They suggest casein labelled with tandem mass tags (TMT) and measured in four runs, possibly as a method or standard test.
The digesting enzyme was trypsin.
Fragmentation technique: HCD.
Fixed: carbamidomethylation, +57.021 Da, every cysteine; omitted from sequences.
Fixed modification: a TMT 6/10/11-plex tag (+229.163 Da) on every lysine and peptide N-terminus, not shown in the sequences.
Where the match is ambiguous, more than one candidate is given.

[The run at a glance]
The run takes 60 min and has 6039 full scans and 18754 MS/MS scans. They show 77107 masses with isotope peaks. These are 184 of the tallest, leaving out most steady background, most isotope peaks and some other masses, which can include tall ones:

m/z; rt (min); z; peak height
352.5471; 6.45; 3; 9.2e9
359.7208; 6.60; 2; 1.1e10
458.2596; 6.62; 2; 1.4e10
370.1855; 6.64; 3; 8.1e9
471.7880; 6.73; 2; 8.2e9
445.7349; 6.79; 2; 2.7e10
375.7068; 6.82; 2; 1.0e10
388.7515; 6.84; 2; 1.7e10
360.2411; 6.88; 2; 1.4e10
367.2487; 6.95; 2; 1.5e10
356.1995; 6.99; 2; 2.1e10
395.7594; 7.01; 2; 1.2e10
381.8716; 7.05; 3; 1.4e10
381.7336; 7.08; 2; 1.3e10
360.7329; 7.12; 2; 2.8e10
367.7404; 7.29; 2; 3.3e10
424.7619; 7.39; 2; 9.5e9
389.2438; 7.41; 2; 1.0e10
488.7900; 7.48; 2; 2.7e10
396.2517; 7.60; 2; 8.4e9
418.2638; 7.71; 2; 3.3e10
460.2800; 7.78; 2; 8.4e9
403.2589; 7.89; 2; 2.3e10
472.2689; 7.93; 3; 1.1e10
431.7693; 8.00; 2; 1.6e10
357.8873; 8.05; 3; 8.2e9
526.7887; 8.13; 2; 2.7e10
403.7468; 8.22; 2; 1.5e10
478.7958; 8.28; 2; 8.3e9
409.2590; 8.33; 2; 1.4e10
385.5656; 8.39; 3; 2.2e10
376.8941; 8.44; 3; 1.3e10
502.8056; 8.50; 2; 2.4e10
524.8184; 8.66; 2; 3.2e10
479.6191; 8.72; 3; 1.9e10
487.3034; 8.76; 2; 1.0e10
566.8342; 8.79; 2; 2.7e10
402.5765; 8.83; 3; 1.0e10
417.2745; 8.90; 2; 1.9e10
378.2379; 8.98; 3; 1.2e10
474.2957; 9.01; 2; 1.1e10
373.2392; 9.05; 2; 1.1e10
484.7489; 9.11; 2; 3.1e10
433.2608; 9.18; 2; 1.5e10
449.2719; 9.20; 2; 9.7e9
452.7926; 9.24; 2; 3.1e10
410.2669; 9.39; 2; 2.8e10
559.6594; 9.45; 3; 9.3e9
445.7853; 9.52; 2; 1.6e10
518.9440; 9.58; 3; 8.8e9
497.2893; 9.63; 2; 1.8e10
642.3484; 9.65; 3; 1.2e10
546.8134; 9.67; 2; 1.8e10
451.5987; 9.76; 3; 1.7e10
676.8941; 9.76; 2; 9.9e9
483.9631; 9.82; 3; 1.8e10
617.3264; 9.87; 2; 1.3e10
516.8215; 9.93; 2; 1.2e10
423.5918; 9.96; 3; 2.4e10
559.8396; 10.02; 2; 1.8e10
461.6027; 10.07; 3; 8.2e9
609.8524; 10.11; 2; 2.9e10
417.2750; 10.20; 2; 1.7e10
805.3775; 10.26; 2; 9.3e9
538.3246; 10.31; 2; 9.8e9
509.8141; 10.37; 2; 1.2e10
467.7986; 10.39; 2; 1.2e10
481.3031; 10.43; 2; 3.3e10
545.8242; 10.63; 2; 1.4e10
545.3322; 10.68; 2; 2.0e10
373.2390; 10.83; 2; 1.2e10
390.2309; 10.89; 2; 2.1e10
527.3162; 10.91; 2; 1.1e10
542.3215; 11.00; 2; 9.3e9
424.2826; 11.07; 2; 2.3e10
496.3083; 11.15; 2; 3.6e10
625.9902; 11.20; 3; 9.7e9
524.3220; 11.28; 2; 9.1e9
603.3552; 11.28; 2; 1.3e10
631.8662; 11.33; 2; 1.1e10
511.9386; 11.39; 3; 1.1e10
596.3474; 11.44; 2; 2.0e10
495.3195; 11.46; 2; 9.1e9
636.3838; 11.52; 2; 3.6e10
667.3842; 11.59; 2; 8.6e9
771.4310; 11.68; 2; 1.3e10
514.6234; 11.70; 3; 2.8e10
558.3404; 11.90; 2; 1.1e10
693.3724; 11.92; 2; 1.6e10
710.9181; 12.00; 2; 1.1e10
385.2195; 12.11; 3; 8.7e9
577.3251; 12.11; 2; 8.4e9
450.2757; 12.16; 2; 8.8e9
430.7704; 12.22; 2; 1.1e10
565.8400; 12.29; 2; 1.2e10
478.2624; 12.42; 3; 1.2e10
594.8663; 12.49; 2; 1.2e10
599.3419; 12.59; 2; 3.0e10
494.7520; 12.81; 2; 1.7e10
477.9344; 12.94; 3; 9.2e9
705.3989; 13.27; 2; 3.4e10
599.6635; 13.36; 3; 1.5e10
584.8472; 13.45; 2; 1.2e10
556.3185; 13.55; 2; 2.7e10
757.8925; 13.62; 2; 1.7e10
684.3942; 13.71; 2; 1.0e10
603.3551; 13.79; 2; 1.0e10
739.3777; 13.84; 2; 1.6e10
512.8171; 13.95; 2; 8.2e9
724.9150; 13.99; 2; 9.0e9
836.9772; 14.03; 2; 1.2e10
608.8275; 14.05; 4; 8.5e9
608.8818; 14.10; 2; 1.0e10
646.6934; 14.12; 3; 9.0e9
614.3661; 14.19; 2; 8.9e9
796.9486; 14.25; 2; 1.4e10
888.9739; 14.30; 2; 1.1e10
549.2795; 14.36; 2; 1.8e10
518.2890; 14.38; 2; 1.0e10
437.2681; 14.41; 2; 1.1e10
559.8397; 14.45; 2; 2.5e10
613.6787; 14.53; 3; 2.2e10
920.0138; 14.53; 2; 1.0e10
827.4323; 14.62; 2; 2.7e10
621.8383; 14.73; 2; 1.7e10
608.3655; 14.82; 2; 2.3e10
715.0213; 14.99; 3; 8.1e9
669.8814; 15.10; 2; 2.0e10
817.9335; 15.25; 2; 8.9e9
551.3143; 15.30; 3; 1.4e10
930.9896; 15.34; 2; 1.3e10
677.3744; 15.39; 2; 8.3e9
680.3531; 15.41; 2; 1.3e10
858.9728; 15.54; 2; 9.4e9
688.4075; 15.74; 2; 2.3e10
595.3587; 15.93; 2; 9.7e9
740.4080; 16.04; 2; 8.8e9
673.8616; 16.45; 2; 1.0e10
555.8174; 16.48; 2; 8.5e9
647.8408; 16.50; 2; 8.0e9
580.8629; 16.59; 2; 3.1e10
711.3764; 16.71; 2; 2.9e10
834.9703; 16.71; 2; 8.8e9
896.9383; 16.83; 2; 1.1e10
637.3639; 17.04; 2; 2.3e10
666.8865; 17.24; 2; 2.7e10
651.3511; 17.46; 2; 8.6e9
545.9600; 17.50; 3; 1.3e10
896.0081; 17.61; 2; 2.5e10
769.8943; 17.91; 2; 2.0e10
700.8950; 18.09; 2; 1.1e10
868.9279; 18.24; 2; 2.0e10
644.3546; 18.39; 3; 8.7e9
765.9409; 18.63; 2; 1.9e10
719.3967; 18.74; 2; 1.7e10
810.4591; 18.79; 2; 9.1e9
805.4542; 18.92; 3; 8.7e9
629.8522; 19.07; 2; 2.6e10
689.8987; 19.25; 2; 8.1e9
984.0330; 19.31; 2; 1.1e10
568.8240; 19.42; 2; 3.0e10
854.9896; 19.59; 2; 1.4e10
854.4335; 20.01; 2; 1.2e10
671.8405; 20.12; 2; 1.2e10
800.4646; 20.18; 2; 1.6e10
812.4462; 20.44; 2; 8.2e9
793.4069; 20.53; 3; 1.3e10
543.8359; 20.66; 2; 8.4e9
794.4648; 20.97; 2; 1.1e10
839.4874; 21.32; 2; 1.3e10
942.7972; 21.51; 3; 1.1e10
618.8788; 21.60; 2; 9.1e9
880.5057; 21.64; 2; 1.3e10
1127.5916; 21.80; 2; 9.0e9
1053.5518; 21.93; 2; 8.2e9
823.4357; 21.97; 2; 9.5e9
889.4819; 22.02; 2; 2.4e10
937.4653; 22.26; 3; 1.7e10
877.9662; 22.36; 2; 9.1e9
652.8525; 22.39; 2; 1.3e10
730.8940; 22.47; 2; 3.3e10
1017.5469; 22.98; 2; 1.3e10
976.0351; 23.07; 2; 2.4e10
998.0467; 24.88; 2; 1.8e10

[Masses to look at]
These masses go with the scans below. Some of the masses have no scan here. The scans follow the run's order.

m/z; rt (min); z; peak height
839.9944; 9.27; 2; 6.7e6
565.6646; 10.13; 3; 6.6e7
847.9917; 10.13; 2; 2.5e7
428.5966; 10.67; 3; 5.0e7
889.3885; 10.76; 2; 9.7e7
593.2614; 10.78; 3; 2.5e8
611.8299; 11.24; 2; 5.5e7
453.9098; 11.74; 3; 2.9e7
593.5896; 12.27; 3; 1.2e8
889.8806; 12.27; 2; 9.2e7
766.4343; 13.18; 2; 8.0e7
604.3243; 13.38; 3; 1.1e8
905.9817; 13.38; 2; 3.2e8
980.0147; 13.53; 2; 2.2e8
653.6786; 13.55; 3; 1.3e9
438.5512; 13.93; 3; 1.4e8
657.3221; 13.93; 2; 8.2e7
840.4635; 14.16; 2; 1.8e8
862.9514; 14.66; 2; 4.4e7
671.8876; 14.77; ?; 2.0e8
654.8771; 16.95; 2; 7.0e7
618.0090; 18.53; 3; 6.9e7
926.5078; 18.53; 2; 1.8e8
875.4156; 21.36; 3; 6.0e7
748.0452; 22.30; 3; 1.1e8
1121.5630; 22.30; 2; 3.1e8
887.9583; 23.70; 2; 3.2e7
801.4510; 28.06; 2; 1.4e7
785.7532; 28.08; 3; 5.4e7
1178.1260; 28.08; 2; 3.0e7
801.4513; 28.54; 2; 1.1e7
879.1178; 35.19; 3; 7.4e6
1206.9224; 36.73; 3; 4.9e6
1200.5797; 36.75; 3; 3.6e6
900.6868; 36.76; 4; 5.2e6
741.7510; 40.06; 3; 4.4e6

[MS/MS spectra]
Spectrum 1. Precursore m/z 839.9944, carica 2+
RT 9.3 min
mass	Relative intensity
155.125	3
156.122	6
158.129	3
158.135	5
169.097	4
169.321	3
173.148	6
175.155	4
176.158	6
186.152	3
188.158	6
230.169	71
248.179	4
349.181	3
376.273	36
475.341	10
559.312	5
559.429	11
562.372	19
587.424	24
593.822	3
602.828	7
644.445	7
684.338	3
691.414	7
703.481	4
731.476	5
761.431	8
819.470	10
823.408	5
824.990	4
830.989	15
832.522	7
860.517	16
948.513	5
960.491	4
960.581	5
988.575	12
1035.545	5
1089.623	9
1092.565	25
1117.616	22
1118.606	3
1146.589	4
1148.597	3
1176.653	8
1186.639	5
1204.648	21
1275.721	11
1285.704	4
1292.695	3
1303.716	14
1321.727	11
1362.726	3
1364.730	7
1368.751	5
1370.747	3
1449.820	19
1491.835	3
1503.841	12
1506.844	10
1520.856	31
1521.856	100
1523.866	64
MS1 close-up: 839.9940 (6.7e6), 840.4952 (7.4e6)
Leading candidate: KGSEQESVK
Estimated confidence: 99%
Also possible: n/a
Annotated peaks:
- 230.169: cleaved tag
- 376.273: y1
- 475.341: y2
- 559.312: b6++
- 559.429: a1
- 562.372: y3
- 587.424: b1
- 593.822: b7-H2O++
- 602.828: b7++
- 644.445: b2
- 691.414: y4
- 703.481: a3
- 731.476: b3
- 819.470: y5
- 830.989: p-H2O++
- 832.522: a4
- 860.517: b4
- 948.513: y6
- 960.581: a5
- 988.575: b5
- 1035.545: y7
- 1089.623: a6
- 1092.565: y8
- 1117.616: b6
- 1176.653: a7
- 1186.639: b7-H2O
- 1204.648: b7
- 1275.721: a8
- 1285.704: b8-H2O
- 1303.716: b8

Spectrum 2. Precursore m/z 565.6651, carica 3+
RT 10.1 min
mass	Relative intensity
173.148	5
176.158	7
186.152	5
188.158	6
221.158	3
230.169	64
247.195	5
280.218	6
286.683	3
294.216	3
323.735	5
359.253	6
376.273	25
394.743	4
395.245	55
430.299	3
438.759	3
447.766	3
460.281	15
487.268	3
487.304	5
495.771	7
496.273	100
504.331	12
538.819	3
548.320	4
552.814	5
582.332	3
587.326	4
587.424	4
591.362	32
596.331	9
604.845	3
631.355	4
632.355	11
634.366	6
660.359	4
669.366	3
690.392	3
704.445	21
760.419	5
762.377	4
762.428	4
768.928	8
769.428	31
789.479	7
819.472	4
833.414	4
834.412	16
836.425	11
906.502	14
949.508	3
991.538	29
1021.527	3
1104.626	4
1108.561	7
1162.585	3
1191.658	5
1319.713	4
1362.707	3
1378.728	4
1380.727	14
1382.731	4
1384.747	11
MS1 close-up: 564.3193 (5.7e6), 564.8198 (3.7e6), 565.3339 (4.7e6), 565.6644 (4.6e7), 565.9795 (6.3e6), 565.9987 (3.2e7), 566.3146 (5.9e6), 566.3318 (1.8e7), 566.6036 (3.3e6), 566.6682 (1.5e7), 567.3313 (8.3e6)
Leading candidate: KSDSDISQK
Estimated confidence: 99%
Also possible: n/a
Annotated peaks:
- 230.169: cleaved tag
- 294.216: b1++
- 376.273: y1
- 395.245: b3++
- 438.759: b4++
- 487.268: b5-H2O++
- 487.304: y2-NH3
- 496.273: b5++
- 504.331: y2
- 552.814: b6++
- 587.326: b7-H2O++
- 587.424: b1
- 591.362: y3
- 596.331: b7++
- 660.359: b8++
- 704.445: y4
- 789.479: b3
- 819.472: y5
- 906.502: y6
- 991.538: b5
- 1021.527: y7
- 1104.626: b6
- 1108.561: y8
- 1191.658: b7
- 1319.713: b8

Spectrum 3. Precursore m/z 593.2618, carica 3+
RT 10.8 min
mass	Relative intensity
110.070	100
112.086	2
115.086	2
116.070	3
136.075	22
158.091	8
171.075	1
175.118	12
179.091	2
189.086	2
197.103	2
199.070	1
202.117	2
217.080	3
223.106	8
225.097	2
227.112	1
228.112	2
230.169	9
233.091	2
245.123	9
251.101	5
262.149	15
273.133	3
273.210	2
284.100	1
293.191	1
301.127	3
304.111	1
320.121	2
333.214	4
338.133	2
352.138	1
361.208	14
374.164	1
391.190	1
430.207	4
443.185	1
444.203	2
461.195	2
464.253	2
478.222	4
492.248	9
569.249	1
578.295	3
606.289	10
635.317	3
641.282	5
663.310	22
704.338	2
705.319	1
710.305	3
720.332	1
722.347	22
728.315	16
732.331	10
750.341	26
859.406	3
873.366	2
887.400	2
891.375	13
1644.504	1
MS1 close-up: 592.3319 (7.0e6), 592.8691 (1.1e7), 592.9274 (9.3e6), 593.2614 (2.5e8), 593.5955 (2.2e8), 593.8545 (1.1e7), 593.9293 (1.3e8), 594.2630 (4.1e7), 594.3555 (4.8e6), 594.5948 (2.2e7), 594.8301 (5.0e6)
Leading candidate: MMNGSHYSYSESR
Estimated confidence: 99%
Also possible: n/a
Annotated peaks:
- 110.070: Imm-H
- 112.086: Imm-R-NH3
- 136.075: Imm-Y
- 158.091: y1-NH3
- 175.118: y1
- 189.086: internal-SE-CO
- 197.103: internal-SH-CO
- 199.070: internal-SE-H2O
- 217.080: internal-SE
- 223.106: internal-YS-CO
- 225.097: internal-SH
- 230.169: cleaved tag
- 233.091: internal-YS-H2O
- 245.123: y2-NH3
- 251.101: internal-YS
- 262.149: y2
- 273.133: internal-HY-CO
- 301.127: internal-HY
- 304.111: internal-SES
- 320.121: internal-SYS-H2O
- 333.214: a1
- 338.133: internal-SYS
- 361.208: b1
- 374.164: y3-NH3
- 391.190: y3
- 444.203: b6++
- 461.195: y4-NH3
- 464.253: a2
- 478.222: y4
- 492.248: b2
- 569.249: b8++
- 578.295: a3
- 606.289: b3
- 635.317: a4
- 641.282: y5
- 663.310: b4
- 710.305: y6-H2O
- 722.347: a5
- 728.315: y6
- 732.331: b5-H2O
- 750.341: b5
- 859.406: a6
- 873.366: y7-H2O
- 887.400: b6
- 891.375: y7

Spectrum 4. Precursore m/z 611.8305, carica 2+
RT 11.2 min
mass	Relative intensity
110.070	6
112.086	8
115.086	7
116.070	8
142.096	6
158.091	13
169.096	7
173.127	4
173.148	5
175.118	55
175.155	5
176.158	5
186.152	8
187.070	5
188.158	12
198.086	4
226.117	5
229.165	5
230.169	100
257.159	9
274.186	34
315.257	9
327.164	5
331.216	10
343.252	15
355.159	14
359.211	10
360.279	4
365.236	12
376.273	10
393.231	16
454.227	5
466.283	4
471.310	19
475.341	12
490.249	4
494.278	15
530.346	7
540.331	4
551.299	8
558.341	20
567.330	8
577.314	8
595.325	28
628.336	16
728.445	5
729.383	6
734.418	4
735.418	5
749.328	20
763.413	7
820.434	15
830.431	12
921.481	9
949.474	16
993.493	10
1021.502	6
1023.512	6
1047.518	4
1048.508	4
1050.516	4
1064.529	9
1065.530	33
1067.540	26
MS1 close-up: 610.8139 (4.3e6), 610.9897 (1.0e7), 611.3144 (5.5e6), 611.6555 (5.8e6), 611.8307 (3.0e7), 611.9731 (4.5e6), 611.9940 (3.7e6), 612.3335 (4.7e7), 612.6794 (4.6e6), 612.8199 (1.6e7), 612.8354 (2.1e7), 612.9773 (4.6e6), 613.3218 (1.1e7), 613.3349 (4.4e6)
Leading candidate: YTTPAGEVR
Estimated confidence: 99%
Also possible: n/a
Annotated peaks:
- 112.086: Imm-R-NH3
- 158.091: y1-NH3
- 175.118: y1
- 226.117: internal-PAG
- 230.169: cleaved tag
- 257.159: y2-NH3
- 274.186: y2
- 327.164: internal-TPAG
- 355.159: internal-PAGE
- 365.236: a1
- 393.231: b1
- 454.227: internal-PAGEV
- 466.283: a2
- 494.278: b2
- 567.330: a3
- 577.314: b3-H2O
- 595.325: b3
- 628.336: y6
- 729.383: y7
- 735.418: a5
- 763.413: b5
- 820.434: b6
- 830.431: y8
- 921.481: a7
- 949.474: b7

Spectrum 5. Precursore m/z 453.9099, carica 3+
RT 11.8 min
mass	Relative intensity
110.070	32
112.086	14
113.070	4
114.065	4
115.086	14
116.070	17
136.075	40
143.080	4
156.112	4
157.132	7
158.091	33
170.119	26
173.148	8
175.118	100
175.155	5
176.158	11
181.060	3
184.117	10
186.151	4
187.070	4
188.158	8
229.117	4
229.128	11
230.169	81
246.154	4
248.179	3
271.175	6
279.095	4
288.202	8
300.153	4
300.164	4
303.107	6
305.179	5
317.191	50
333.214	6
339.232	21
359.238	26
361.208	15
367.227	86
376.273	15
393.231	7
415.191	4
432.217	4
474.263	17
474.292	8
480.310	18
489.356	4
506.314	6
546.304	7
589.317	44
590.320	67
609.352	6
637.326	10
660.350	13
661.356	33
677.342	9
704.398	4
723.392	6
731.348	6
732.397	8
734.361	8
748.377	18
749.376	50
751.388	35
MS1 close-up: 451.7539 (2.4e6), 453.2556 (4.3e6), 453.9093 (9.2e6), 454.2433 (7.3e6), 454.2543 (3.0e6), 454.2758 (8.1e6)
Leading candidate: HLENYDAIR
Estimated confidence: 99%
Also possible: n/a
Annotated peaks:
- 110.070: Imm-H
- 112.086: Imm-R-NH3
- 136.075: Imm-Y
- 158.091: y1-NH3
- 175.118: y1
- 184.117: b1++
- 187.070: internal-DA
- 230.169: cleaved tag
- 271.175: y2-NH3
- 279.095: internal-YD
- 288.202: y2
- 300.153: internal-DAI
- 305.179: b3++
- 339.232: a1
- 359.238: y3
- 367.227: b1
- 474.263: y4
- 480.310: b2
- 609.352: b3
- 637.326: y5
- 723.392: b4

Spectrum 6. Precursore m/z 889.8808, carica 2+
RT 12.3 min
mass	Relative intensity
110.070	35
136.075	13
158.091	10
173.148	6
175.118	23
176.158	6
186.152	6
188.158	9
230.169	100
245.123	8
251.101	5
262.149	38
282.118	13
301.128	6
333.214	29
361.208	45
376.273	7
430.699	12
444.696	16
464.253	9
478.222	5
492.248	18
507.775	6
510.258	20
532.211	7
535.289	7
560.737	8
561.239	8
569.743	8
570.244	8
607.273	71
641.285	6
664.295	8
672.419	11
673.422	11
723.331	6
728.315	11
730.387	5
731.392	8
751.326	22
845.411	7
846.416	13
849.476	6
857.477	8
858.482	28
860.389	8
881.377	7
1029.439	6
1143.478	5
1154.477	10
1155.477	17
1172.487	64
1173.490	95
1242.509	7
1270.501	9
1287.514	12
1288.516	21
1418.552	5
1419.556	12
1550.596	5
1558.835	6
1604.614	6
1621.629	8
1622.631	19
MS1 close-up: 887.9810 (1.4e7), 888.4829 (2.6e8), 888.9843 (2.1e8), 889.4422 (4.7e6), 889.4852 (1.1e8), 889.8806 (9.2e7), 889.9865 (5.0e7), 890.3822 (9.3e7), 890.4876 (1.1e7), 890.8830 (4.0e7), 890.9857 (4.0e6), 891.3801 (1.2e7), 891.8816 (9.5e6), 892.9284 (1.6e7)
Against scan 3, this peptide measures about 0.98 Da heavier. Recurring here: that scan's b1, b2, y1, y2, y4, y5 and y6. Moved by the same mass, divided by the ion's charge: that scan's b3 to 607.273, b4 to 664.295, b5 to 751.326, b6++ to 444.696, b8++ to 569.743.
Leading candidate: MMN[Deamidated]GSHYSYSESR
Estimated confidence: 99%
Also possible: n/a
Annotated peaks:
- 110.070: Imm-H
- 136.075: Imm-Y
- 158.091: y1-NH3
- 175.118: y1
- 230.169: cleaved tag
- 245.123: y2-NH3
- 251.101: internal-YS
- 262.149: y2
- 282.118: internal-GSH
- 301.128: internal-HY
- 333.214: a1
- 361.208: b1
- 444.696: b6++
- 464.253: a2
- 478.222: y4
- 492.248: b2
- 560.737: b8-H2O++
- 561.239: b8-H2O++ M+1
- 569.743: b8++
- 570.244: b8++ M+1
- 607.273: b3
- 641.285: y5
- 664.295: b4
- 723.331: a5
- 728.315: y6
- 751.326: b5
- 1154.477: y10-H2O
- 1172.487: y10
- 1287.514: y11
- 1418.552: y12

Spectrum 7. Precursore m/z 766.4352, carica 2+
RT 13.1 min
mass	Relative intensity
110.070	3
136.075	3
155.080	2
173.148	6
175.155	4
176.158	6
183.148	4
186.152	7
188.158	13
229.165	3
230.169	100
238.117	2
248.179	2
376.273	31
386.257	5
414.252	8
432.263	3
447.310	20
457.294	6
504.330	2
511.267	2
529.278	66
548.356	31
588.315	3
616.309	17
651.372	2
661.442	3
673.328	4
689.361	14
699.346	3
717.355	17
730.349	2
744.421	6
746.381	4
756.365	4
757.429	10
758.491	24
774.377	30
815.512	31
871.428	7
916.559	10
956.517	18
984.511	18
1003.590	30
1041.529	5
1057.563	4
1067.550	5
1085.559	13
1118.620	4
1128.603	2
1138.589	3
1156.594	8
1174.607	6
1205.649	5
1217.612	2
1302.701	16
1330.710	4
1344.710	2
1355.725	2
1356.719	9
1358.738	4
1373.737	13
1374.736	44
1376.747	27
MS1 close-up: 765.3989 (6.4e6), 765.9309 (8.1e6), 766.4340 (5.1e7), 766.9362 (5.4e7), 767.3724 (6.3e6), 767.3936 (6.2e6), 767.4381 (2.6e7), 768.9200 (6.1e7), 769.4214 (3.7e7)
Leading candidate: PSDSTGPITAK
Estimated confidence: 99%
Also possible: n/a
Annotated peaks:
- 155.080: internal-GP
- 230.169: cleaved tag
- 376.273: y1
- 386.257: a2
- 414.252: b2
- 447.310: y2
- 511.267: b3-H2O
- 529.278: b3
- 548.356: y3
- 588.315: a4
- 616.309: b4
- 661.442: y4
- 689.361: a5
- 699.346: b5-H2O
- 717.355: b5
- 746.381: a6
- 756.365: b6-H2O
- 757.429: p-H2O++
- 758.491: y5
- 774.377: b6
- 815.512: y6
- 871.428: b7
- 916.559: y7
- 956.517: a8
- 984.511: b8
- 1003.590: y8
- 1057.563: a9
- 1067.550: b9-H2O
- 1085.559: b9
- 1118.620: y9
- 1128.603: a10
- 1138.589: b10-H2O
- 1156.594: b10
- 1205.649: y10

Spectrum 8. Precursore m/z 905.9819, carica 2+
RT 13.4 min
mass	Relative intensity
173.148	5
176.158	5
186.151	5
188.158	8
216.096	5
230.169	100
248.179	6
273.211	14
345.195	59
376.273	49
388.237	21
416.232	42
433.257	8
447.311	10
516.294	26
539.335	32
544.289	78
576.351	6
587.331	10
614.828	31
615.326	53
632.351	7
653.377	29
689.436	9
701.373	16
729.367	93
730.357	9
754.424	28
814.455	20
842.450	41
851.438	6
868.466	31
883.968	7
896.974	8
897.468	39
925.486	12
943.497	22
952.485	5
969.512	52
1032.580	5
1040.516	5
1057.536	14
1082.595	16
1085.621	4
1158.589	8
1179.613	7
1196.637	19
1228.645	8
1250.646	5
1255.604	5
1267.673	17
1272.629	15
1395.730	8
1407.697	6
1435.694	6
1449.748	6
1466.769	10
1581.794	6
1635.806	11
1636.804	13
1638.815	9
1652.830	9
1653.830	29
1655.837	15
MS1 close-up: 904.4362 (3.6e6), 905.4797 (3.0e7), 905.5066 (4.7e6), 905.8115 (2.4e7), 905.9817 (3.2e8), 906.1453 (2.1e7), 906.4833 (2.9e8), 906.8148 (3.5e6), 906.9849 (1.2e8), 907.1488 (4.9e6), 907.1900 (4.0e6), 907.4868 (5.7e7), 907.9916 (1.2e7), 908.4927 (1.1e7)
Leading candidate: DAQANITNTNYK
Estimated confidence: 99%
Also possible: n/a
Annotated peaks:
- 216.096: internal-TN
- 230.169: cleaved tag
- 345.195: b1
- 376.273: y1
- 388.237: a2
- 416.232: b2
- 516.294: a3
- 539.335: y2
- 544.289: b3
- 587.331: a4
- 615.326: b4
- 653.377: y3
- 701.373: a5
- 729.367: b5
- 754.424: y4
- 814.455: a6
- 842.450: b6
- 851.438: y5-NH3
- 868.466: y5
- 896.974: p-H2O++
- 897.468: p-NH3++
- 925.486: b7-H2O
- 943.497: b7
- 952.485: y6-NH3
- 969.512: y6
- 1040.516: b8-NH3
- 1057.536: b8
- 1082.595: y7
- 1158.589: b9
- 1179.613: y8-NH3
- 1196.637: y8
- 1250.646: y9-NH3
- 1255.604: b10-NH3
- 1267.673: y9
- 1272.629: b10
- 1395.730: y10
- 1407.697: a11
- 1435.694: b11
- 1449.748: y11-NH3
- 1466.769: y11

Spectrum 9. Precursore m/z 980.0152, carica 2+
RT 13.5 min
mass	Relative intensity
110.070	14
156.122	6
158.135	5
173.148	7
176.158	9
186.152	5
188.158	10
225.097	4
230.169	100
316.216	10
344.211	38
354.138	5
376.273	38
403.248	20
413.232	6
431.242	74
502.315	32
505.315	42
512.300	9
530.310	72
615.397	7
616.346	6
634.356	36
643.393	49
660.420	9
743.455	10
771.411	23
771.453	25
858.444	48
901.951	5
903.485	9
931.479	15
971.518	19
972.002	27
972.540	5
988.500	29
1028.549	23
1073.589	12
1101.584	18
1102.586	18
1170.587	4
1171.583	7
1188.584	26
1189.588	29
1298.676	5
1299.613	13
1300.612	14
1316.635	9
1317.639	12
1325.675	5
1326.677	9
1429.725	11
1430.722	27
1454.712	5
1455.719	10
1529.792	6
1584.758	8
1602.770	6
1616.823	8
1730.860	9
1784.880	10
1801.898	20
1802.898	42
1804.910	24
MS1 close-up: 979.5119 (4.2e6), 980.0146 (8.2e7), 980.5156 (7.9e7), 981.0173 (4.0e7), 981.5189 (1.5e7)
Leading candidate: NSVLQCGISHEEK
Estimated confidence: 99%
Also possible: n/a
Annotated peaks:
- 110.070: Imm-H
- 225.097: internal-SH
- 230.169: cleaved tag
- 316.216: a1
- 344.211: b1
- 354.138: internal-SHE
- 376.273: y1
- 403.248: a2
- 413.232: b2-H2O
- 431.242: b2
- 502.315: a3
- 505.315: y2
- 512.300: b3-H2O
- 530.310: b3
- 615.397: a4
- 616.346: y3-H2O
- 634.356: y3
- 643.393: b4
- 743.455: a5
- 771.411: y4
- 771.453: b5
- 858.444: y5
- 903.485: a6
- 931.479: b6
- 988.500: b7
- 1028.549: y7
- 1073.589: a8
- 1101.584: b8
- 1102.586: b8 M+1
- 1171.583: b9-NH3
- 1188.584: y8
- 1189.588: y8 M+1
- 1299.613: y9-NH3
- 1300.612: y9-NH3 M+1
- 1316.635: y9
- 1317.639: y9 M+1
- 1325.675: b10
- 1429.725: y10
- 1454.712: b11

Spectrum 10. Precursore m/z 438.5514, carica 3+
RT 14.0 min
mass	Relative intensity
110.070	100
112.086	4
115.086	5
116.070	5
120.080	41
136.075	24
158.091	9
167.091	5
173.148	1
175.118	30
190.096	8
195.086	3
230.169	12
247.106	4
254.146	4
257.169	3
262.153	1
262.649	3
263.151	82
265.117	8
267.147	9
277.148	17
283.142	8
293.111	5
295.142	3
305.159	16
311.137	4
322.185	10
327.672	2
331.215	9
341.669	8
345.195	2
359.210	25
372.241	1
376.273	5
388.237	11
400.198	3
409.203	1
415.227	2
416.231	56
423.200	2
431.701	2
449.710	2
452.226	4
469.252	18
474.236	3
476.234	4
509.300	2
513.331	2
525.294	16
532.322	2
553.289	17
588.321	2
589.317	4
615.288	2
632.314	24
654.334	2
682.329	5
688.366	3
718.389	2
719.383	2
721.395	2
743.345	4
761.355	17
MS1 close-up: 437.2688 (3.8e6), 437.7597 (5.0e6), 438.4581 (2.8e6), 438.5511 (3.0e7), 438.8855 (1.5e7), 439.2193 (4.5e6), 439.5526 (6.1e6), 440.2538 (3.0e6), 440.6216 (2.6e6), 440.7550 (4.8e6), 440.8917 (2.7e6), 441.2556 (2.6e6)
Leading candidate: EGHEYFFR
Estimated confidence: 99%
Also possible: n/a
Annotated peaks:
- 110.070: Imm-H
- 112.086: Imm-R-NH3
- 120.080: Imm-F
- 136.075: Imm-Y
- 158.091: y1-NH3
- 167.091: internal-GH-CO
- 175.118: y1
- 195.086: internal-GH
- 230.169: cleaved tag
- 265.117: internal-EY-CO
- 267.147: internal-FF-CO
- 277.148: b3++
- 283.142: internal-YF-CO
- 293.111: internal-EY
- 295.142: internal-FF
- 305.159: y2-NH3
- 311.137: internal-YF
- 322.185: y2
- 331.215: a1
- 341.669: b4++
- 359.210: b1
- 388.237: a2
- 416.231: b2
- 423.200: b5++
- 449.710: y6++
- 452.226: y3-NH3
- 469.252: y3
- 525.294: a3
- 553.289: b3
- 615.288: y4-NH3
- 632.314: y4
- 654.334: a4
- 682.329: b4
- 743.345: y5-H2O
- 761.355: y5

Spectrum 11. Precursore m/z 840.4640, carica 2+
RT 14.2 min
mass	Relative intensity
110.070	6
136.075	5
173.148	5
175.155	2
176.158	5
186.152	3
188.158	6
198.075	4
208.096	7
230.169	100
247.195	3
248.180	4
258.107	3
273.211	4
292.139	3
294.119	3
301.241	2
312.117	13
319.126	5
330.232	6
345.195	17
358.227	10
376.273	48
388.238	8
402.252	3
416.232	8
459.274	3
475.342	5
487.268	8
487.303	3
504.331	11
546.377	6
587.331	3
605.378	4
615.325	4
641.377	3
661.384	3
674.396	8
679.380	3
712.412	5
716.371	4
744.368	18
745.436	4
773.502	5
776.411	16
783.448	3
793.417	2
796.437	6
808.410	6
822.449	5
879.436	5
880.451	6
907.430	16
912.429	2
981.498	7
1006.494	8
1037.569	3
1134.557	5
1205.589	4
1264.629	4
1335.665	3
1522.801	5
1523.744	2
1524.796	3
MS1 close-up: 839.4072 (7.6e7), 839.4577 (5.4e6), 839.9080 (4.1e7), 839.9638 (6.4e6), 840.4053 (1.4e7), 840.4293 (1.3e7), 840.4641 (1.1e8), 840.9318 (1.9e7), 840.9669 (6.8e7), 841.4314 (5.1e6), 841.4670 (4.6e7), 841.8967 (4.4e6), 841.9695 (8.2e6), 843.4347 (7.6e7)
Leading candidate: QEQEYVQAVK
Estimated confidence: 99%
Also possible: n/a
Annotated peaks:
- 136.075: Imm-Y
- 230.169: cleaved tag
- 330.232: a1
- 358.227: b1
- 376.273: y1
- 459.274: a2
- 475.342: y2
- 487.268: b2
- 546.377: y3
- 587.331: a3
- 615.325: b3
- 716.371: a4
- 744.368: b4
- 773.502: y5
- 879.436: a5
- 907.430: b5
- 1006.494: b6
- 1134.557: b7
- 1205.589: b8

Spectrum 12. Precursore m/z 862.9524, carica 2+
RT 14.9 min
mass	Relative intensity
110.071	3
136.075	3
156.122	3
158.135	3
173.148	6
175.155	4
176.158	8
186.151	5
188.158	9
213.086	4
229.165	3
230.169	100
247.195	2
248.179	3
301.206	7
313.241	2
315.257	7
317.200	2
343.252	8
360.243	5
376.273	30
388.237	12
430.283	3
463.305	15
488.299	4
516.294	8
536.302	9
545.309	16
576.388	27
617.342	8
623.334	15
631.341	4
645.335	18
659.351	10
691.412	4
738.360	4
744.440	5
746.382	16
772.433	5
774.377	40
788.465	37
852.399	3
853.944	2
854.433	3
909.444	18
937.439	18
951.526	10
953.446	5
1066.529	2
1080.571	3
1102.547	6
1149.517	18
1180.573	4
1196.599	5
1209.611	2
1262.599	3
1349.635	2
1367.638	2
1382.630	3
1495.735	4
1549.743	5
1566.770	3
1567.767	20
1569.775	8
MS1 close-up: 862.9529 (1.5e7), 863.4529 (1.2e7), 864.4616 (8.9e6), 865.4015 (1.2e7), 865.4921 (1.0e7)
Leading candidate: LSDNLTNDSCK
Estimated confidence: 90%
Also possible: n/a
Annotated peaks:
- 230.169: cleaved tag
- 315.257: a1
- 343.252: b1
- 376.273: y1
- 430.283: b2
- 536.302: y2
- 545.309: b3
- 623.334: y3
- 659.351: b4
- 738.360: y4
- 744.440: a5
- 772.433: b5
- 852.399: y5
- 853.944: p-H2O++
- 854.433: p-NH3++
- 953.446: y6
- 1066.529: y7
- 1102.547: b8
- 1180.573: y8
- 1382.630: y10

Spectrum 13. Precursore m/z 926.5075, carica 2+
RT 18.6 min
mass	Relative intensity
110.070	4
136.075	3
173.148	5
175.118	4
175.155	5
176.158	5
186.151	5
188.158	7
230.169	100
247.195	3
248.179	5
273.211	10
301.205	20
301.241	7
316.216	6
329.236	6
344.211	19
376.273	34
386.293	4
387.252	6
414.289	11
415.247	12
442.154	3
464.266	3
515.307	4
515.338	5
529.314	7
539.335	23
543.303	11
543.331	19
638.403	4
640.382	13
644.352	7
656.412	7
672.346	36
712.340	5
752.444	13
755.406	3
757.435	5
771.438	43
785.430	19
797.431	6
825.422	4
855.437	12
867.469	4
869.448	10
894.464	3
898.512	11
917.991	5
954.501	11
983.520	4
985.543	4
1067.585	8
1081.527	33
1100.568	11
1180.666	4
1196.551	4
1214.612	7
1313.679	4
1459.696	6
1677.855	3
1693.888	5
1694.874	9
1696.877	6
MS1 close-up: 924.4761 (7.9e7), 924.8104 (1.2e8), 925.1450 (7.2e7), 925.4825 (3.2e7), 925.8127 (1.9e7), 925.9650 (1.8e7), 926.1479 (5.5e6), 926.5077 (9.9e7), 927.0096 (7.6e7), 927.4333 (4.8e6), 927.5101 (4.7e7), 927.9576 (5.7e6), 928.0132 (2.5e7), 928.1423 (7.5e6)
Leading candidate: NAQEILSDNVYK
Estimated confidence: 99%
Also possible: n/a
Annotated peaks:
- 136.075: Imm-Y
- 230.169: cleaved tag
- 316.216: a1
- 344.211: b1
- 376.273: y1
- 387.252: a2
- 415.247: b2
- 515.307: a3
- 539.335: y2
- 543.303: b3
- 638.403: y3
- 644.352: a4
- 672.346: b4
- 752.444: y4
- 757.435: a5
- 785.430: b5
- 867.469: y5
- 898.512: b6
- 917.991: p-NH3++
- 954.501: y6
- 985.543: b7
- 1067.585: y7
- 1100.568: b8
- 1180.666: y8
- 1214.612: b9
- 1313.679: b10

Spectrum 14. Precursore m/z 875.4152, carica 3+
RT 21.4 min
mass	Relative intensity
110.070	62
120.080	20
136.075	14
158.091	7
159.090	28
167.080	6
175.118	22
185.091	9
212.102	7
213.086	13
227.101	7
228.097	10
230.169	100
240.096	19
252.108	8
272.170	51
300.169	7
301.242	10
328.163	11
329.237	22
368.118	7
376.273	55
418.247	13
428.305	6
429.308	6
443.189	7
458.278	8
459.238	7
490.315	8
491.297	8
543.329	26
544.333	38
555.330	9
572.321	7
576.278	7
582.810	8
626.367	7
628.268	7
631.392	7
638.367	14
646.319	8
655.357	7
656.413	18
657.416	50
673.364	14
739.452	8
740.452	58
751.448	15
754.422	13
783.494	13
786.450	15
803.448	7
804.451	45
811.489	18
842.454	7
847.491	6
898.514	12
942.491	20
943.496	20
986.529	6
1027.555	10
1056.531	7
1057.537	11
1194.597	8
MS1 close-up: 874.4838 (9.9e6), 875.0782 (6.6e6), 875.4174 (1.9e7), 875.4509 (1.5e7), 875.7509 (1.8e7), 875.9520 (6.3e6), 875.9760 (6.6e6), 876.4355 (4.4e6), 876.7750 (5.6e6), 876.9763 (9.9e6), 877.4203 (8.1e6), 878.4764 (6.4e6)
Leading candidate: VPEAQTGQASDYGLFLSDEDPR
Estimated confidence: 90%
Also possible: n/a
Annotated peaks:
- 120.080: Imm-F
- 136.075: Imm-Y
- 158.091: y1-NH3
- 175.118: y1
- 230.169: cleaved tag
- 272.170: y2
- 301.242: a1
- 329.237: b1
- 555.330: b3
- 626.367: b4
- 754.422: b5

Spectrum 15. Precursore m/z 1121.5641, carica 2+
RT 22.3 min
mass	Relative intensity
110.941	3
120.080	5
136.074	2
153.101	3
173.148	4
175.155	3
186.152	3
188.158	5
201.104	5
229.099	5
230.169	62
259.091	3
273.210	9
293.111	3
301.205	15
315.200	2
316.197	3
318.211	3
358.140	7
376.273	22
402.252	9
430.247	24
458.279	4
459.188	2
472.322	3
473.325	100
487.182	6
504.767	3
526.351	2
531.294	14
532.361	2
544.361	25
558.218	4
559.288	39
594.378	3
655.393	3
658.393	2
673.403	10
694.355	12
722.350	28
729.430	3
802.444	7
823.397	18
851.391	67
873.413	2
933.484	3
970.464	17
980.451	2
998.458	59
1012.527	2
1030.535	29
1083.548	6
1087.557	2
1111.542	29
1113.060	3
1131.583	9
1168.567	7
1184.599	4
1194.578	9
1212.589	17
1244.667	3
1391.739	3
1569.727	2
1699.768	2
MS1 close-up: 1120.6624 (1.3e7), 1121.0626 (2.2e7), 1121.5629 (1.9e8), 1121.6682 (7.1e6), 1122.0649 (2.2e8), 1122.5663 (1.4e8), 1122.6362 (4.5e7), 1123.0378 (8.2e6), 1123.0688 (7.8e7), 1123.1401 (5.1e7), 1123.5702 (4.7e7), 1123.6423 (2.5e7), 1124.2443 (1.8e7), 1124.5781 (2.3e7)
Leading candidate: AEEYEFLTPMEEAPK
Estimated confidence: 99%
Also possible: n/a
Annotated peaks:
- 120.080: Imm-F
- 136.074: Imm-Y
- 201.104: internal-PM-CO
- 229.099: internal-PM
- 230.169: cleaved tag
- 259.091: internal-EE
- 273.210: a1
- 293.111: internal-EY
- 301.205: b1
- 358.140: internal-PME
- 376.273: y1
- 402.252: a2
- 430.247: b2
- 459.188: internal-TPME
- 473.325: y2
- 487.182: internal-PMEE
- 526.351: y3-H2O
- 531.294: a3
- 544.361: y3
- 558.218: internal-PMEEA
- 559.288: b3
- 655.393: y4-H2O
- 673.403: y4
- 694.355: a4
- 722.350: b4
- 802.444: y5
- 823.397: a5
- 851.391: b5
- 933.484: y6
- 970.464: a6
- 980.451: b6-H2O
- 998.458: b6
- 1012.527: y7-H2O
- 1030.535: y7
- 1083.548: a7
- 1111.542: b7
- 1131.583: y8
- 1184.599: a8
- 1194.578: b8-H2O
- 1212.589: b8
- 1244.667: y9
- 1391.739: y10
- 1569.727: b11

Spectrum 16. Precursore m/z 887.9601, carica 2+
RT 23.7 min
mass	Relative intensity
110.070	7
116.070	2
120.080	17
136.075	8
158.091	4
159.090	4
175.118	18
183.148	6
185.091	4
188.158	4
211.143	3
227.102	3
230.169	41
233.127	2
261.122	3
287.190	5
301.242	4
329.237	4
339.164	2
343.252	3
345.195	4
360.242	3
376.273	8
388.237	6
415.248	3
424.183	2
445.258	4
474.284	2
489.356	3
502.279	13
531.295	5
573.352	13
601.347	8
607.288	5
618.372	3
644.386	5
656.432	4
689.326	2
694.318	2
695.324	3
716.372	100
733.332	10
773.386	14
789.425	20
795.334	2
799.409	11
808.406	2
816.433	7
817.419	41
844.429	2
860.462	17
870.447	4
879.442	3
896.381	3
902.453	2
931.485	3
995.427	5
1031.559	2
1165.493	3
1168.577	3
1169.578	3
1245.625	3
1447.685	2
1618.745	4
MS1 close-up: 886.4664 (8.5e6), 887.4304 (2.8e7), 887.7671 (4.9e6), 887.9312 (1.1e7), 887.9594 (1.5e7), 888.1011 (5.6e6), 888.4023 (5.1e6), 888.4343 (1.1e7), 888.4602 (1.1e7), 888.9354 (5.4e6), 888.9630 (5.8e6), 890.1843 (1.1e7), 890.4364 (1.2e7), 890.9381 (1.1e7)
Leading candidate: VSDLTEGVPYYFR
Estimated confidence: 90%
Also possible: n/a
Annotated peaks:
- 120.080: Imm-F
- 136.075: Imm-Y
- 158.091: y1-NH3
- 175.118: y1
- 230.169: cleaved tag
- 301.242: a1
- 329.237: b1
- 531.295: b3
- 844.429: y6
- 879.442: p-NH3++
- 931.485: b7

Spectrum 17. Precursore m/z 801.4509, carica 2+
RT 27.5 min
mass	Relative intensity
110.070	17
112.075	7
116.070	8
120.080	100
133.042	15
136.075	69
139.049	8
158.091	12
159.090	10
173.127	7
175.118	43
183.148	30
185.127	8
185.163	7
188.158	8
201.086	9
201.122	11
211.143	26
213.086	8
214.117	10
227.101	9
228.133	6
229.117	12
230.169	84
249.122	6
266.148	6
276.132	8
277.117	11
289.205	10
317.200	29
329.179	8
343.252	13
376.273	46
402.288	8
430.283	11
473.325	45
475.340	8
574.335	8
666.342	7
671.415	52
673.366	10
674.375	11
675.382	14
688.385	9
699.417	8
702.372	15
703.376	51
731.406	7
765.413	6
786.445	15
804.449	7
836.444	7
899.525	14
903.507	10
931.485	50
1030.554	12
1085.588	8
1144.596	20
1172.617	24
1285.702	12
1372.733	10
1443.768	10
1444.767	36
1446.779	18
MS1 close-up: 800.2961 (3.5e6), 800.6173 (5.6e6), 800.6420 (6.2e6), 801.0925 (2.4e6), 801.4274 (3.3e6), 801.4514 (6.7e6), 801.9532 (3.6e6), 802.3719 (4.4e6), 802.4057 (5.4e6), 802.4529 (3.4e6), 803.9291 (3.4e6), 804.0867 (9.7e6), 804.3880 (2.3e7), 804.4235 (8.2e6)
Leading candidate: SISGEIDVNVIAR
Estimated confidence: 99%
Also possible: n/a
Annotated peaks:
- 158.091: y1-NH3
- 175.118: y1
- 230.169: cleaved tag
- 289.205: a1
- 317.200: b1
- 402.288: a2
- 430.283: b2
- 574.335: b4
- 671.415: y6
- 675.382: a5
- 703.376: b5
- 786.445: y7
- 899.525: y8
- 931.485: b7
- 1030.554: b8
- 1085.588: y10
- 1144.596: b9
- 1172.617: y11
- 1285.702: y12

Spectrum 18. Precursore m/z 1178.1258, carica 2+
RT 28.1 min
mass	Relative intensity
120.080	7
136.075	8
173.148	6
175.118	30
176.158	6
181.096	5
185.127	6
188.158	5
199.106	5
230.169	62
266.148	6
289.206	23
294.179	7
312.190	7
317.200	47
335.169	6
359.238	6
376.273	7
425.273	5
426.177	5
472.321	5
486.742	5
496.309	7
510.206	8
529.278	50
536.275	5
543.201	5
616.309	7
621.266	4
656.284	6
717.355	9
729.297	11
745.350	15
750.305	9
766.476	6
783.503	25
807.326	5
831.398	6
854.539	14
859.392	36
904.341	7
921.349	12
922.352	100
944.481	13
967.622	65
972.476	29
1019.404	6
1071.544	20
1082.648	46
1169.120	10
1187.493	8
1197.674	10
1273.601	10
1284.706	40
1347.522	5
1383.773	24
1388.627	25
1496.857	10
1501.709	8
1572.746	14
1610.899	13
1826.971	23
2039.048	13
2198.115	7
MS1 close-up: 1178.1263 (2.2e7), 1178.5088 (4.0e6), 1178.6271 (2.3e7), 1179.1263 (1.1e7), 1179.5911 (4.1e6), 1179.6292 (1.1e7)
Leading candidate: SPDSENLVSDDLAPTLLALR
Estimated confidence: 99%
Also possible: n/a
Annotated peaks:
- 175.118: y1
- 181.096: internal-PT-H2O
- 185.127: internal-LA
- 199.106: internal-PT
- 230.169: cleaved tag
- 289.206: a1
- 294.179: internal-PTL-H2O
- 312.190: internal-PTL
- 317.200: b1
- 359.238: y3
- 425.273: internal-PTLL
- 472.321: y4
- 496.309: internal-PTLLA
- 529.278: b3
- 543.201: internal-PDSEN
- 616.309: b4
- 656.284: internal-PDSENL
- 717.355: a5
- 745.350: b5
- 766.476: y7-NH3
- 783.503: y7
- 831.398: a6
- 854.539: y8
- 859.392: b6
- 944.481: a7
- 967.622: y9
- 972.476: b7
- 1071.544: b8
- 1082.648: y10
- 1169.120: p-H2O++
- 1197.674: y11
- 1273.601: b10
- 1284.706: y12
- 1383.773: y13
- 1388.627: b11
- 1496.857: y14
- 1501.709: b12
- 1572.746: b13
- 1610.899: y15
- 1826.971: y17
- 2039.048: y19

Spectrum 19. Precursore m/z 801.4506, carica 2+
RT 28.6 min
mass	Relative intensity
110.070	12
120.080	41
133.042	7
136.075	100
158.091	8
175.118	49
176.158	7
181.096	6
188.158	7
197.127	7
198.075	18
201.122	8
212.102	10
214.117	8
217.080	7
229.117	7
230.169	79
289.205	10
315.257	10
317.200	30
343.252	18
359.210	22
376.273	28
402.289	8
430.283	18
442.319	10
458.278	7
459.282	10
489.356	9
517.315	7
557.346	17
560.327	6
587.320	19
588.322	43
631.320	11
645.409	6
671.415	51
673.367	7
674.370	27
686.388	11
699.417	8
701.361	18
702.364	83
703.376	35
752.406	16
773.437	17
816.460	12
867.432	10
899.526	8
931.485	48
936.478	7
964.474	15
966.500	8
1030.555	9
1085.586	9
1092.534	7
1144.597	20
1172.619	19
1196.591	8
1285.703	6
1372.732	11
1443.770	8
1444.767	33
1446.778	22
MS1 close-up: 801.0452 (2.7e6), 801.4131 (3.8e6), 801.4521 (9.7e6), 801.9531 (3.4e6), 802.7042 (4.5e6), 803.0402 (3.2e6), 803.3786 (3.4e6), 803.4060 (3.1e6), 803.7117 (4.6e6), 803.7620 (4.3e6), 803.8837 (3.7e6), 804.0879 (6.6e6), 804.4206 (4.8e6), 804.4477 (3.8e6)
The same precursor as scan 17. Shared peaks include that scan's b8, b9, y1, y6, y8, y10, y11 and y12.
Leading candidate: SISGEIDVNVIAR
Estimated confidence: 99%
Also possible: n/a
Annotated peaks:
- 158.091: y1-NH3
- 175.118: y1
- 230.169: cleaved tag
- 289.205: a1
- 317.200: b1
- 402.289: a2
- 430.283: b2
- 517.315: b3
- 671.415: y6
- 703.376: b5
- 816.460: b6
- 899.526: y8
- 931.485: b7
- 1030.555: b8
- 1085.586: y10
- 1144.597: b9
- 1172.619: y11
- 1285.703: y12

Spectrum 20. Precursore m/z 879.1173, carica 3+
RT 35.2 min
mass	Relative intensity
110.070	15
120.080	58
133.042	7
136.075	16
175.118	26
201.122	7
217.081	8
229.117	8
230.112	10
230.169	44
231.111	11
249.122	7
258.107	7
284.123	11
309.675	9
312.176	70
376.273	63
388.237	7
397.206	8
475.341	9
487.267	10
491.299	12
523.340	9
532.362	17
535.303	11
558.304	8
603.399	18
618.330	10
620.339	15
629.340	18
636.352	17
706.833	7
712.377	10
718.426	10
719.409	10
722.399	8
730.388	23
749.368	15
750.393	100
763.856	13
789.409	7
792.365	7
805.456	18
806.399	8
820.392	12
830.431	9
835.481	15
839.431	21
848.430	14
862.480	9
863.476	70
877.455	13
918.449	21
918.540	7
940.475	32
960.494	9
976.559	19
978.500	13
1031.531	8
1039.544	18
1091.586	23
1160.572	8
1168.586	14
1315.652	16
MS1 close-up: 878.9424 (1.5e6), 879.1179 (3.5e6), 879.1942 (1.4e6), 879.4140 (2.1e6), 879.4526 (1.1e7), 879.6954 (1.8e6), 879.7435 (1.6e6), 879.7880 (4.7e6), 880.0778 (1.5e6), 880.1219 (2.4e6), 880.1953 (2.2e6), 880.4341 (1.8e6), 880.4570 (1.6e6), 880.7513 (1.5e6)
Leading candidate: ASFTNIIDTQFEVTGLLEDHR
Estimated confidence: 50%
Also possible: ASFTNIIDTQFEVTGLIEDHR, probability 50%
Annotated peaks for the first candidate:
- 110.070: Imm-H
- 120.080: Imm-F
- 175.118: y1
- 201.122: internal-VT
- 217.081: internal-DT
- 229.117: internal-ID
- 230.112: internal-TQ
- 230.169: cleaved tag
- 231.111: internal-FT-H2O
- 249.122: internal-FT
- 312.176: y2
- 388.237: b2
- 535.303: b3
- 636.352: b4
- 722.399: a5
- 750.393: b5
- 835.481: a6
- 839.431: y7
- 863.476: b6
- 940.475: y8
- 976.559: b7
- 1039.544: y9
- 1091.586: b8
- 1168.586: y10
- 1315.652: y11

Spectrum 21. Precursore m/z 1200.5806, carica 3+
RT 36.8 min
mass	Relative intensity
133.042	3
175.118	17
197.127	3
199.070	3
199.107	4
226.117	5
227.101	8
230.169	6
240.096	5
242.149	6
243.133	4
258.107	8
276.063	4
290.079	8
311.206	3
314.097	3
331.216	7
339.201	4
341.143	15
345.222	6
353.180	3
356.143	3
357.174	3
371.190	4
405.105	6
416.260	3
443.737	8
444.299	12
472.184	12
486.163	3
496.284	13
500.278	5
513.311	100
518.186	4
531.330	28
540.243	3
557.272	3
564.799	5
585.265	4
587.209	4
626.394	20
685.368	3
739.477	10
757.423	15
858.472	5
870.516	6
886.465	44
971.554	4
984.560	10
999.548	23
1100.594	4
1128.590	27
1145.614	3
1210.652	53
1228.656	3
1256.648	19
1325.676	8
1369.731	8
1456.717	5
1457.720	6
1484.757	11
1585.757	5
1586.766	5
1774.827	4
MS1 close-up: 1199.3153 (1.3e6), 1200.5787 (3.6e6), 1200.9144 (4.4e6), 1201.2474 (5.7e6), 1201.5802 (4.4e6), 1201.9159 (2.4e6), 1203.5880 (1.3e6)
Leading candidate: TLSPEELEQLDCELQEMDPENMLLPAGLR
Estimated confidence: 99%
Also possible: n/a
Annotated peaks:
- 133.042: Imm-C(cam)
- 175.118: y1
- 199.107: internal-PE-CO
- 226.117: internal-PAG
- 227.101: internal-PE
- 230.169: cleaved tag
- 240.096: internal-EQ-H2O
- 242.149: internal-QL
- 243.133: internal-EL
- 258.107: internal-EQ
- 276.063: internal-DC
- 290.079: internal-CE
- 331.216: b1
- 339.201: internal-LPAG
- 341.143: internal-PEN
- 345.222: y3
- 353.180: internal-LEQ-H2O
- 356.143: internal-PEE
- 357.174: internal-QLD
- 371.190: internal-LEQ
- 405.105: internal-DCE
- 416.260: y4
- 444.299: b2
- 472.184: internal-PENM
- 496.284: y5-NH3
- 513.311: y5
- 518.186: internal-LDCE
- 531.330: b3
- 585.265: internal-PENML
- 626.394: y6
- 739.477: y7
- 757.423: b5
- 858.472: a6
- 870.516: y8
- 886.465: b6
- 971.554: a7
- 984.560: y9
- 999.548: b7
- 1100.594: a8
- 1128.590: b8
- 1210.652: y11
- 1228.656: a9
- 1256.648: b9
- 1325.676: y12
- 1369.731: b10
- 1456.717: y13
- 1457.720: y13 M+1
- 1484.757: b11
- 1585.757: y14
- 1586.766: y14 M+1

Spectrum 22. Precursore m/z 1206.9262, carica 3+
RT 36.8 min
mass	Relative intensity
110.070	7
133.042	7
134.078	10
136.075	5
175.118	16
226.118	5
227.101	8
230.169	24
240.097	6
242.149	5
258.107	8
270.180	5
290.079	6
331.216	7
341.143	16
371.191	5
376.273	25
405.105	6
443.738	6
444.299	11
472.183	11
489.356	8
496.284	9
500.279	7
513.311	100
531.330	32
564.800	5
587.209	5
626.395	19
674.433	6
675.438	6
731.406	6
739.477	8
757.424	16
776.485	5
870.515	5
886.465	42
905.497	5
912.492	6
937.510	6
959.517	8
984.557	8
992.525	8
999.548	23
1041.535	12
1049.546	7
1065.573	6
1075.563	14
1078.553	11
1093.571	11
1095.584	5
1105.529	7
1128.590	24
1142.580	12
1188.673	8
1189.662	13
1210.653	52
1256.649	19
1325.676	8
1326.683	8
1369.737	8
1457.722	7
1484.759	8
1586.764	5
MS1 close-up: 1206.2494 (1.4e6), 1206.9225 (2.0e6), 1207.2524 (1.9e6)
Leading candidate: TLSPEELEQLDCELQEM[Oxidation]DPENMLLPAGLR at M+3
Estimated confidence: 85%
Also possible: n/a
Annotated peaks:
- 133.042: Imm-C(cam)
- 175.118: y1
- 226.118: internal-PAG
- 227.101: internal-PE
- 230.169: cleaved tag
- 240.097: internal-EQ-H2O
- 242.149: internal-QL
- 258.107: internal-EQ
- 290.079: internal-CE
- 331.216: b1
- 341.143: internal-PEN
- 371.191: internal-LEQ
- 405.105: internal-DCE
- 444.299: b2
- 472.183: internal-PENM
- 496.284: y5-NH3
- 513.311: y5
- 531.330: b3
- 626.395: y6
- 739.477: y7
- 757.424: b5
- 870.515: y8
- 886.465: b6
- 984.557: y9
- 999.548: b7
- 1095.584: y10-H2O
- 1128.590: b8
- 1210.653: y11
- 1256.649: b9
- 1325.676: y12
- 1326.683: y12 M+1
- 1369.737: b10
- 1484.759: b11

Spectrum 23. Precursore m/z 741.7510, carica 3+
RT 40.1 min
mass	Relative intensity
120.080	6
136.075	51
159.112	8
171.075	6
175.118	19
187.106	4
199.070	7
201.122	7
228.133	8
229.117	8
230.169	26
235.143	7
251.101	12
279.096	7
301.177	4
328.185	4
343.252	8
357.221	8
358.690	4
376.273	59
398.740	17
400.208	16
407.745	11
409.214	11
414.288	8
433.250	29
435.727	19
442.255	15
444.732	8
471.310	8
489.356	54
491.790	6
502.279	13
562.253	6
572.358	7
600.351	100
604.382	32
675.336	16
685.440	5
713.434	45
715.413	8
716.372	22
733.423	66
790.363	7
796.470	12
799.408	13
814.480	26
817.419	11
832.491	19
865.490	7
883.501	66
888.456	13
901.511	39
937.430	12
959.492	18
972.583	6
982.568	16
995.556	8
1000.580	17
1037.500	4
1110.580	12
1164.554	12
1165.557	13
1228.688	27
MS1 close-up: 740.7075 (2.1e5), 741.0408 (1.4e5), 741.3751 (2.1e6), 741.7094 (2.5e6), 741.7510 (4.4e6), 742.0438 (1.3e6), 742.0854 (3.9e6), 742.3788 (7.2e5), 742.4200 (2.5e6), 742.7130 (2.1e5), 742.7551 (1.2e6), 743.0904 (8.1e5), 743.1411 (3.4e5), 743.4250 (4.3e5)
Leading candidate: LAGEITSVIDYVEDIK
Estimated confidence: 99%
Also possible: n/a
Annotated peaks:
- 136.075: Imm-Y
- 159.112: internal-SV-CO
- 187.106: internal-SV
- 201.122: internal-ID-CO
- 229.117: internal-ID
- 230.169: cleaved tag
- 251.101: internal-DY-CO
- 279.096: internal-DY
- 328.185: internal-VID
- 343.252: b1
- 376.273: y1
- 407.745: y5-H2O++
- 414.288: b2
- 471.310: b3
- 489.356: y2
- 572.358: a4
- 600.351: b4
- 604.382: y3
- 685.440: a5
- 713.434: b5
- 715.413: y4-H2O
- 733.423: y4
- 796.470: b6-H2O
- 814.480: b6
- 832.491: y5
- 883.501: b7-H2O
- 901.511: b7
- 972.583: a8
- 982.568: b8-H2O
- 995.556: y6
- 1000.580: b8
- 1110.580: y7
- 1228.688: b10
Probable second peptide in the scan: GTGGVDTAAVGAVFDISNADR, 3+, precursor 741.37. Ions: y1 175.118, b4 502.279, y5 562.253, y6 675.336, b6 716.372, y7 790.363, b7 817.419, b8 888.456, y8 937.430, b9 959.492, y11 1164.554

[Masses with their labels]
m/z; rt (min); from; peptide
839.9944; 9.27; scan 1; KGSEQESVK
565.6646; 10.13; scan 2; KSDSDISQK
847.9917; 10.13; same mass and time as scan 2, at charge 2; KSDSDISQK
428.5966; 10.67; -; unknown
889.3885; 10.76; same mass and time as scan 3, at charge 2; MMNGSHYSYSESR
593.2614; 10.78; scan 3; MMNGSHYSYSESR
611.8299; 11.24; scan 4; YTTPAGEVR
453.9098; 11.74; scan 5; HLENYDAIR
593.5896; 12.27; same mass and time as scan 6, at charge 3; MMN[Deamidated]GSHYSYSESR
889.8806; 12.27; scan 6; MMN[Deamidated]GSHYSYSESR
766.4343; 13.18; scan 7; PSDSTGPITAK
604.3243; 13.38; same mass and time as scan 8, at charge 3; DAQANITNTNYK
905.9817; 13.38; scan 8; DAQANITNTNYK
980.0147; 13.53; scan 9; NSVLQCGISHEEK
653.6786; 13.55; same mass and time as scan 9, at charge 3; NSVLQCGISHEEK
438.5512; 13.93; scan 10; EGHEYFFR
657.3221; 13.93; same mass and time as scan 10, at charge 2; EGHEYFFR
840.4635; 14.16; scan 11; QEQEYVQAVK
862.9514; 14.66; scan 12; LSDNLTNDSCK
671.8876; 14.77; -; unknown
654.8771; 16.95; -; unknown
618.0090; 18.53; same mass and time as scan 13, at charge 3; NAQEILSDNVYK
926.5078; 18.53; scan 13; NAQEILSDNVYK
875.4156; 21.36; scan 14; VPEAQTGQASDYGLFLSDEDPR
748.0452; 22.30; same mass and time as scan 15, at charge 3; AEEYEFLTPMEEAPK
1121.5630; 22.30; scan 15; AEEYEFLTPMEEAPK
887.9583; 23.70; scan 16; VSDLTEGVPYYFR
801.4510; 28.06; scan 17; SISGEIDVNVIAR
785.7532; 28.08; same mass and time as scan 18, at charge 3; SPDSENLVSDDLAPTLLALR
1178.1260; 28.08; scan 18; SPDSENLVSDDLAPTLLALR
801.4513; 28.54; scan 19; SISGEIDVNVIAR
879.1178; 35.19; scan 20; ASFTNIIDTQFEVTGLLEDHR (I or L uncertain)
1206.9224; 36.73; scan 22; TLSPEELEQLDCELQEM[Oxidation]DPENMLLPAGLR at M+3
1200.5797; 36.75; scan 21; TLSPEELEQLDCELQEMDPENMLLPAGLR
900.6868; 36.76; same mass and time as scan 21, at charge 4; TLSPEELEQLDCELQEMDPENMLLPAGLR
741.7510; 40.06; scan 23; LAGEITSVIDYVEDIK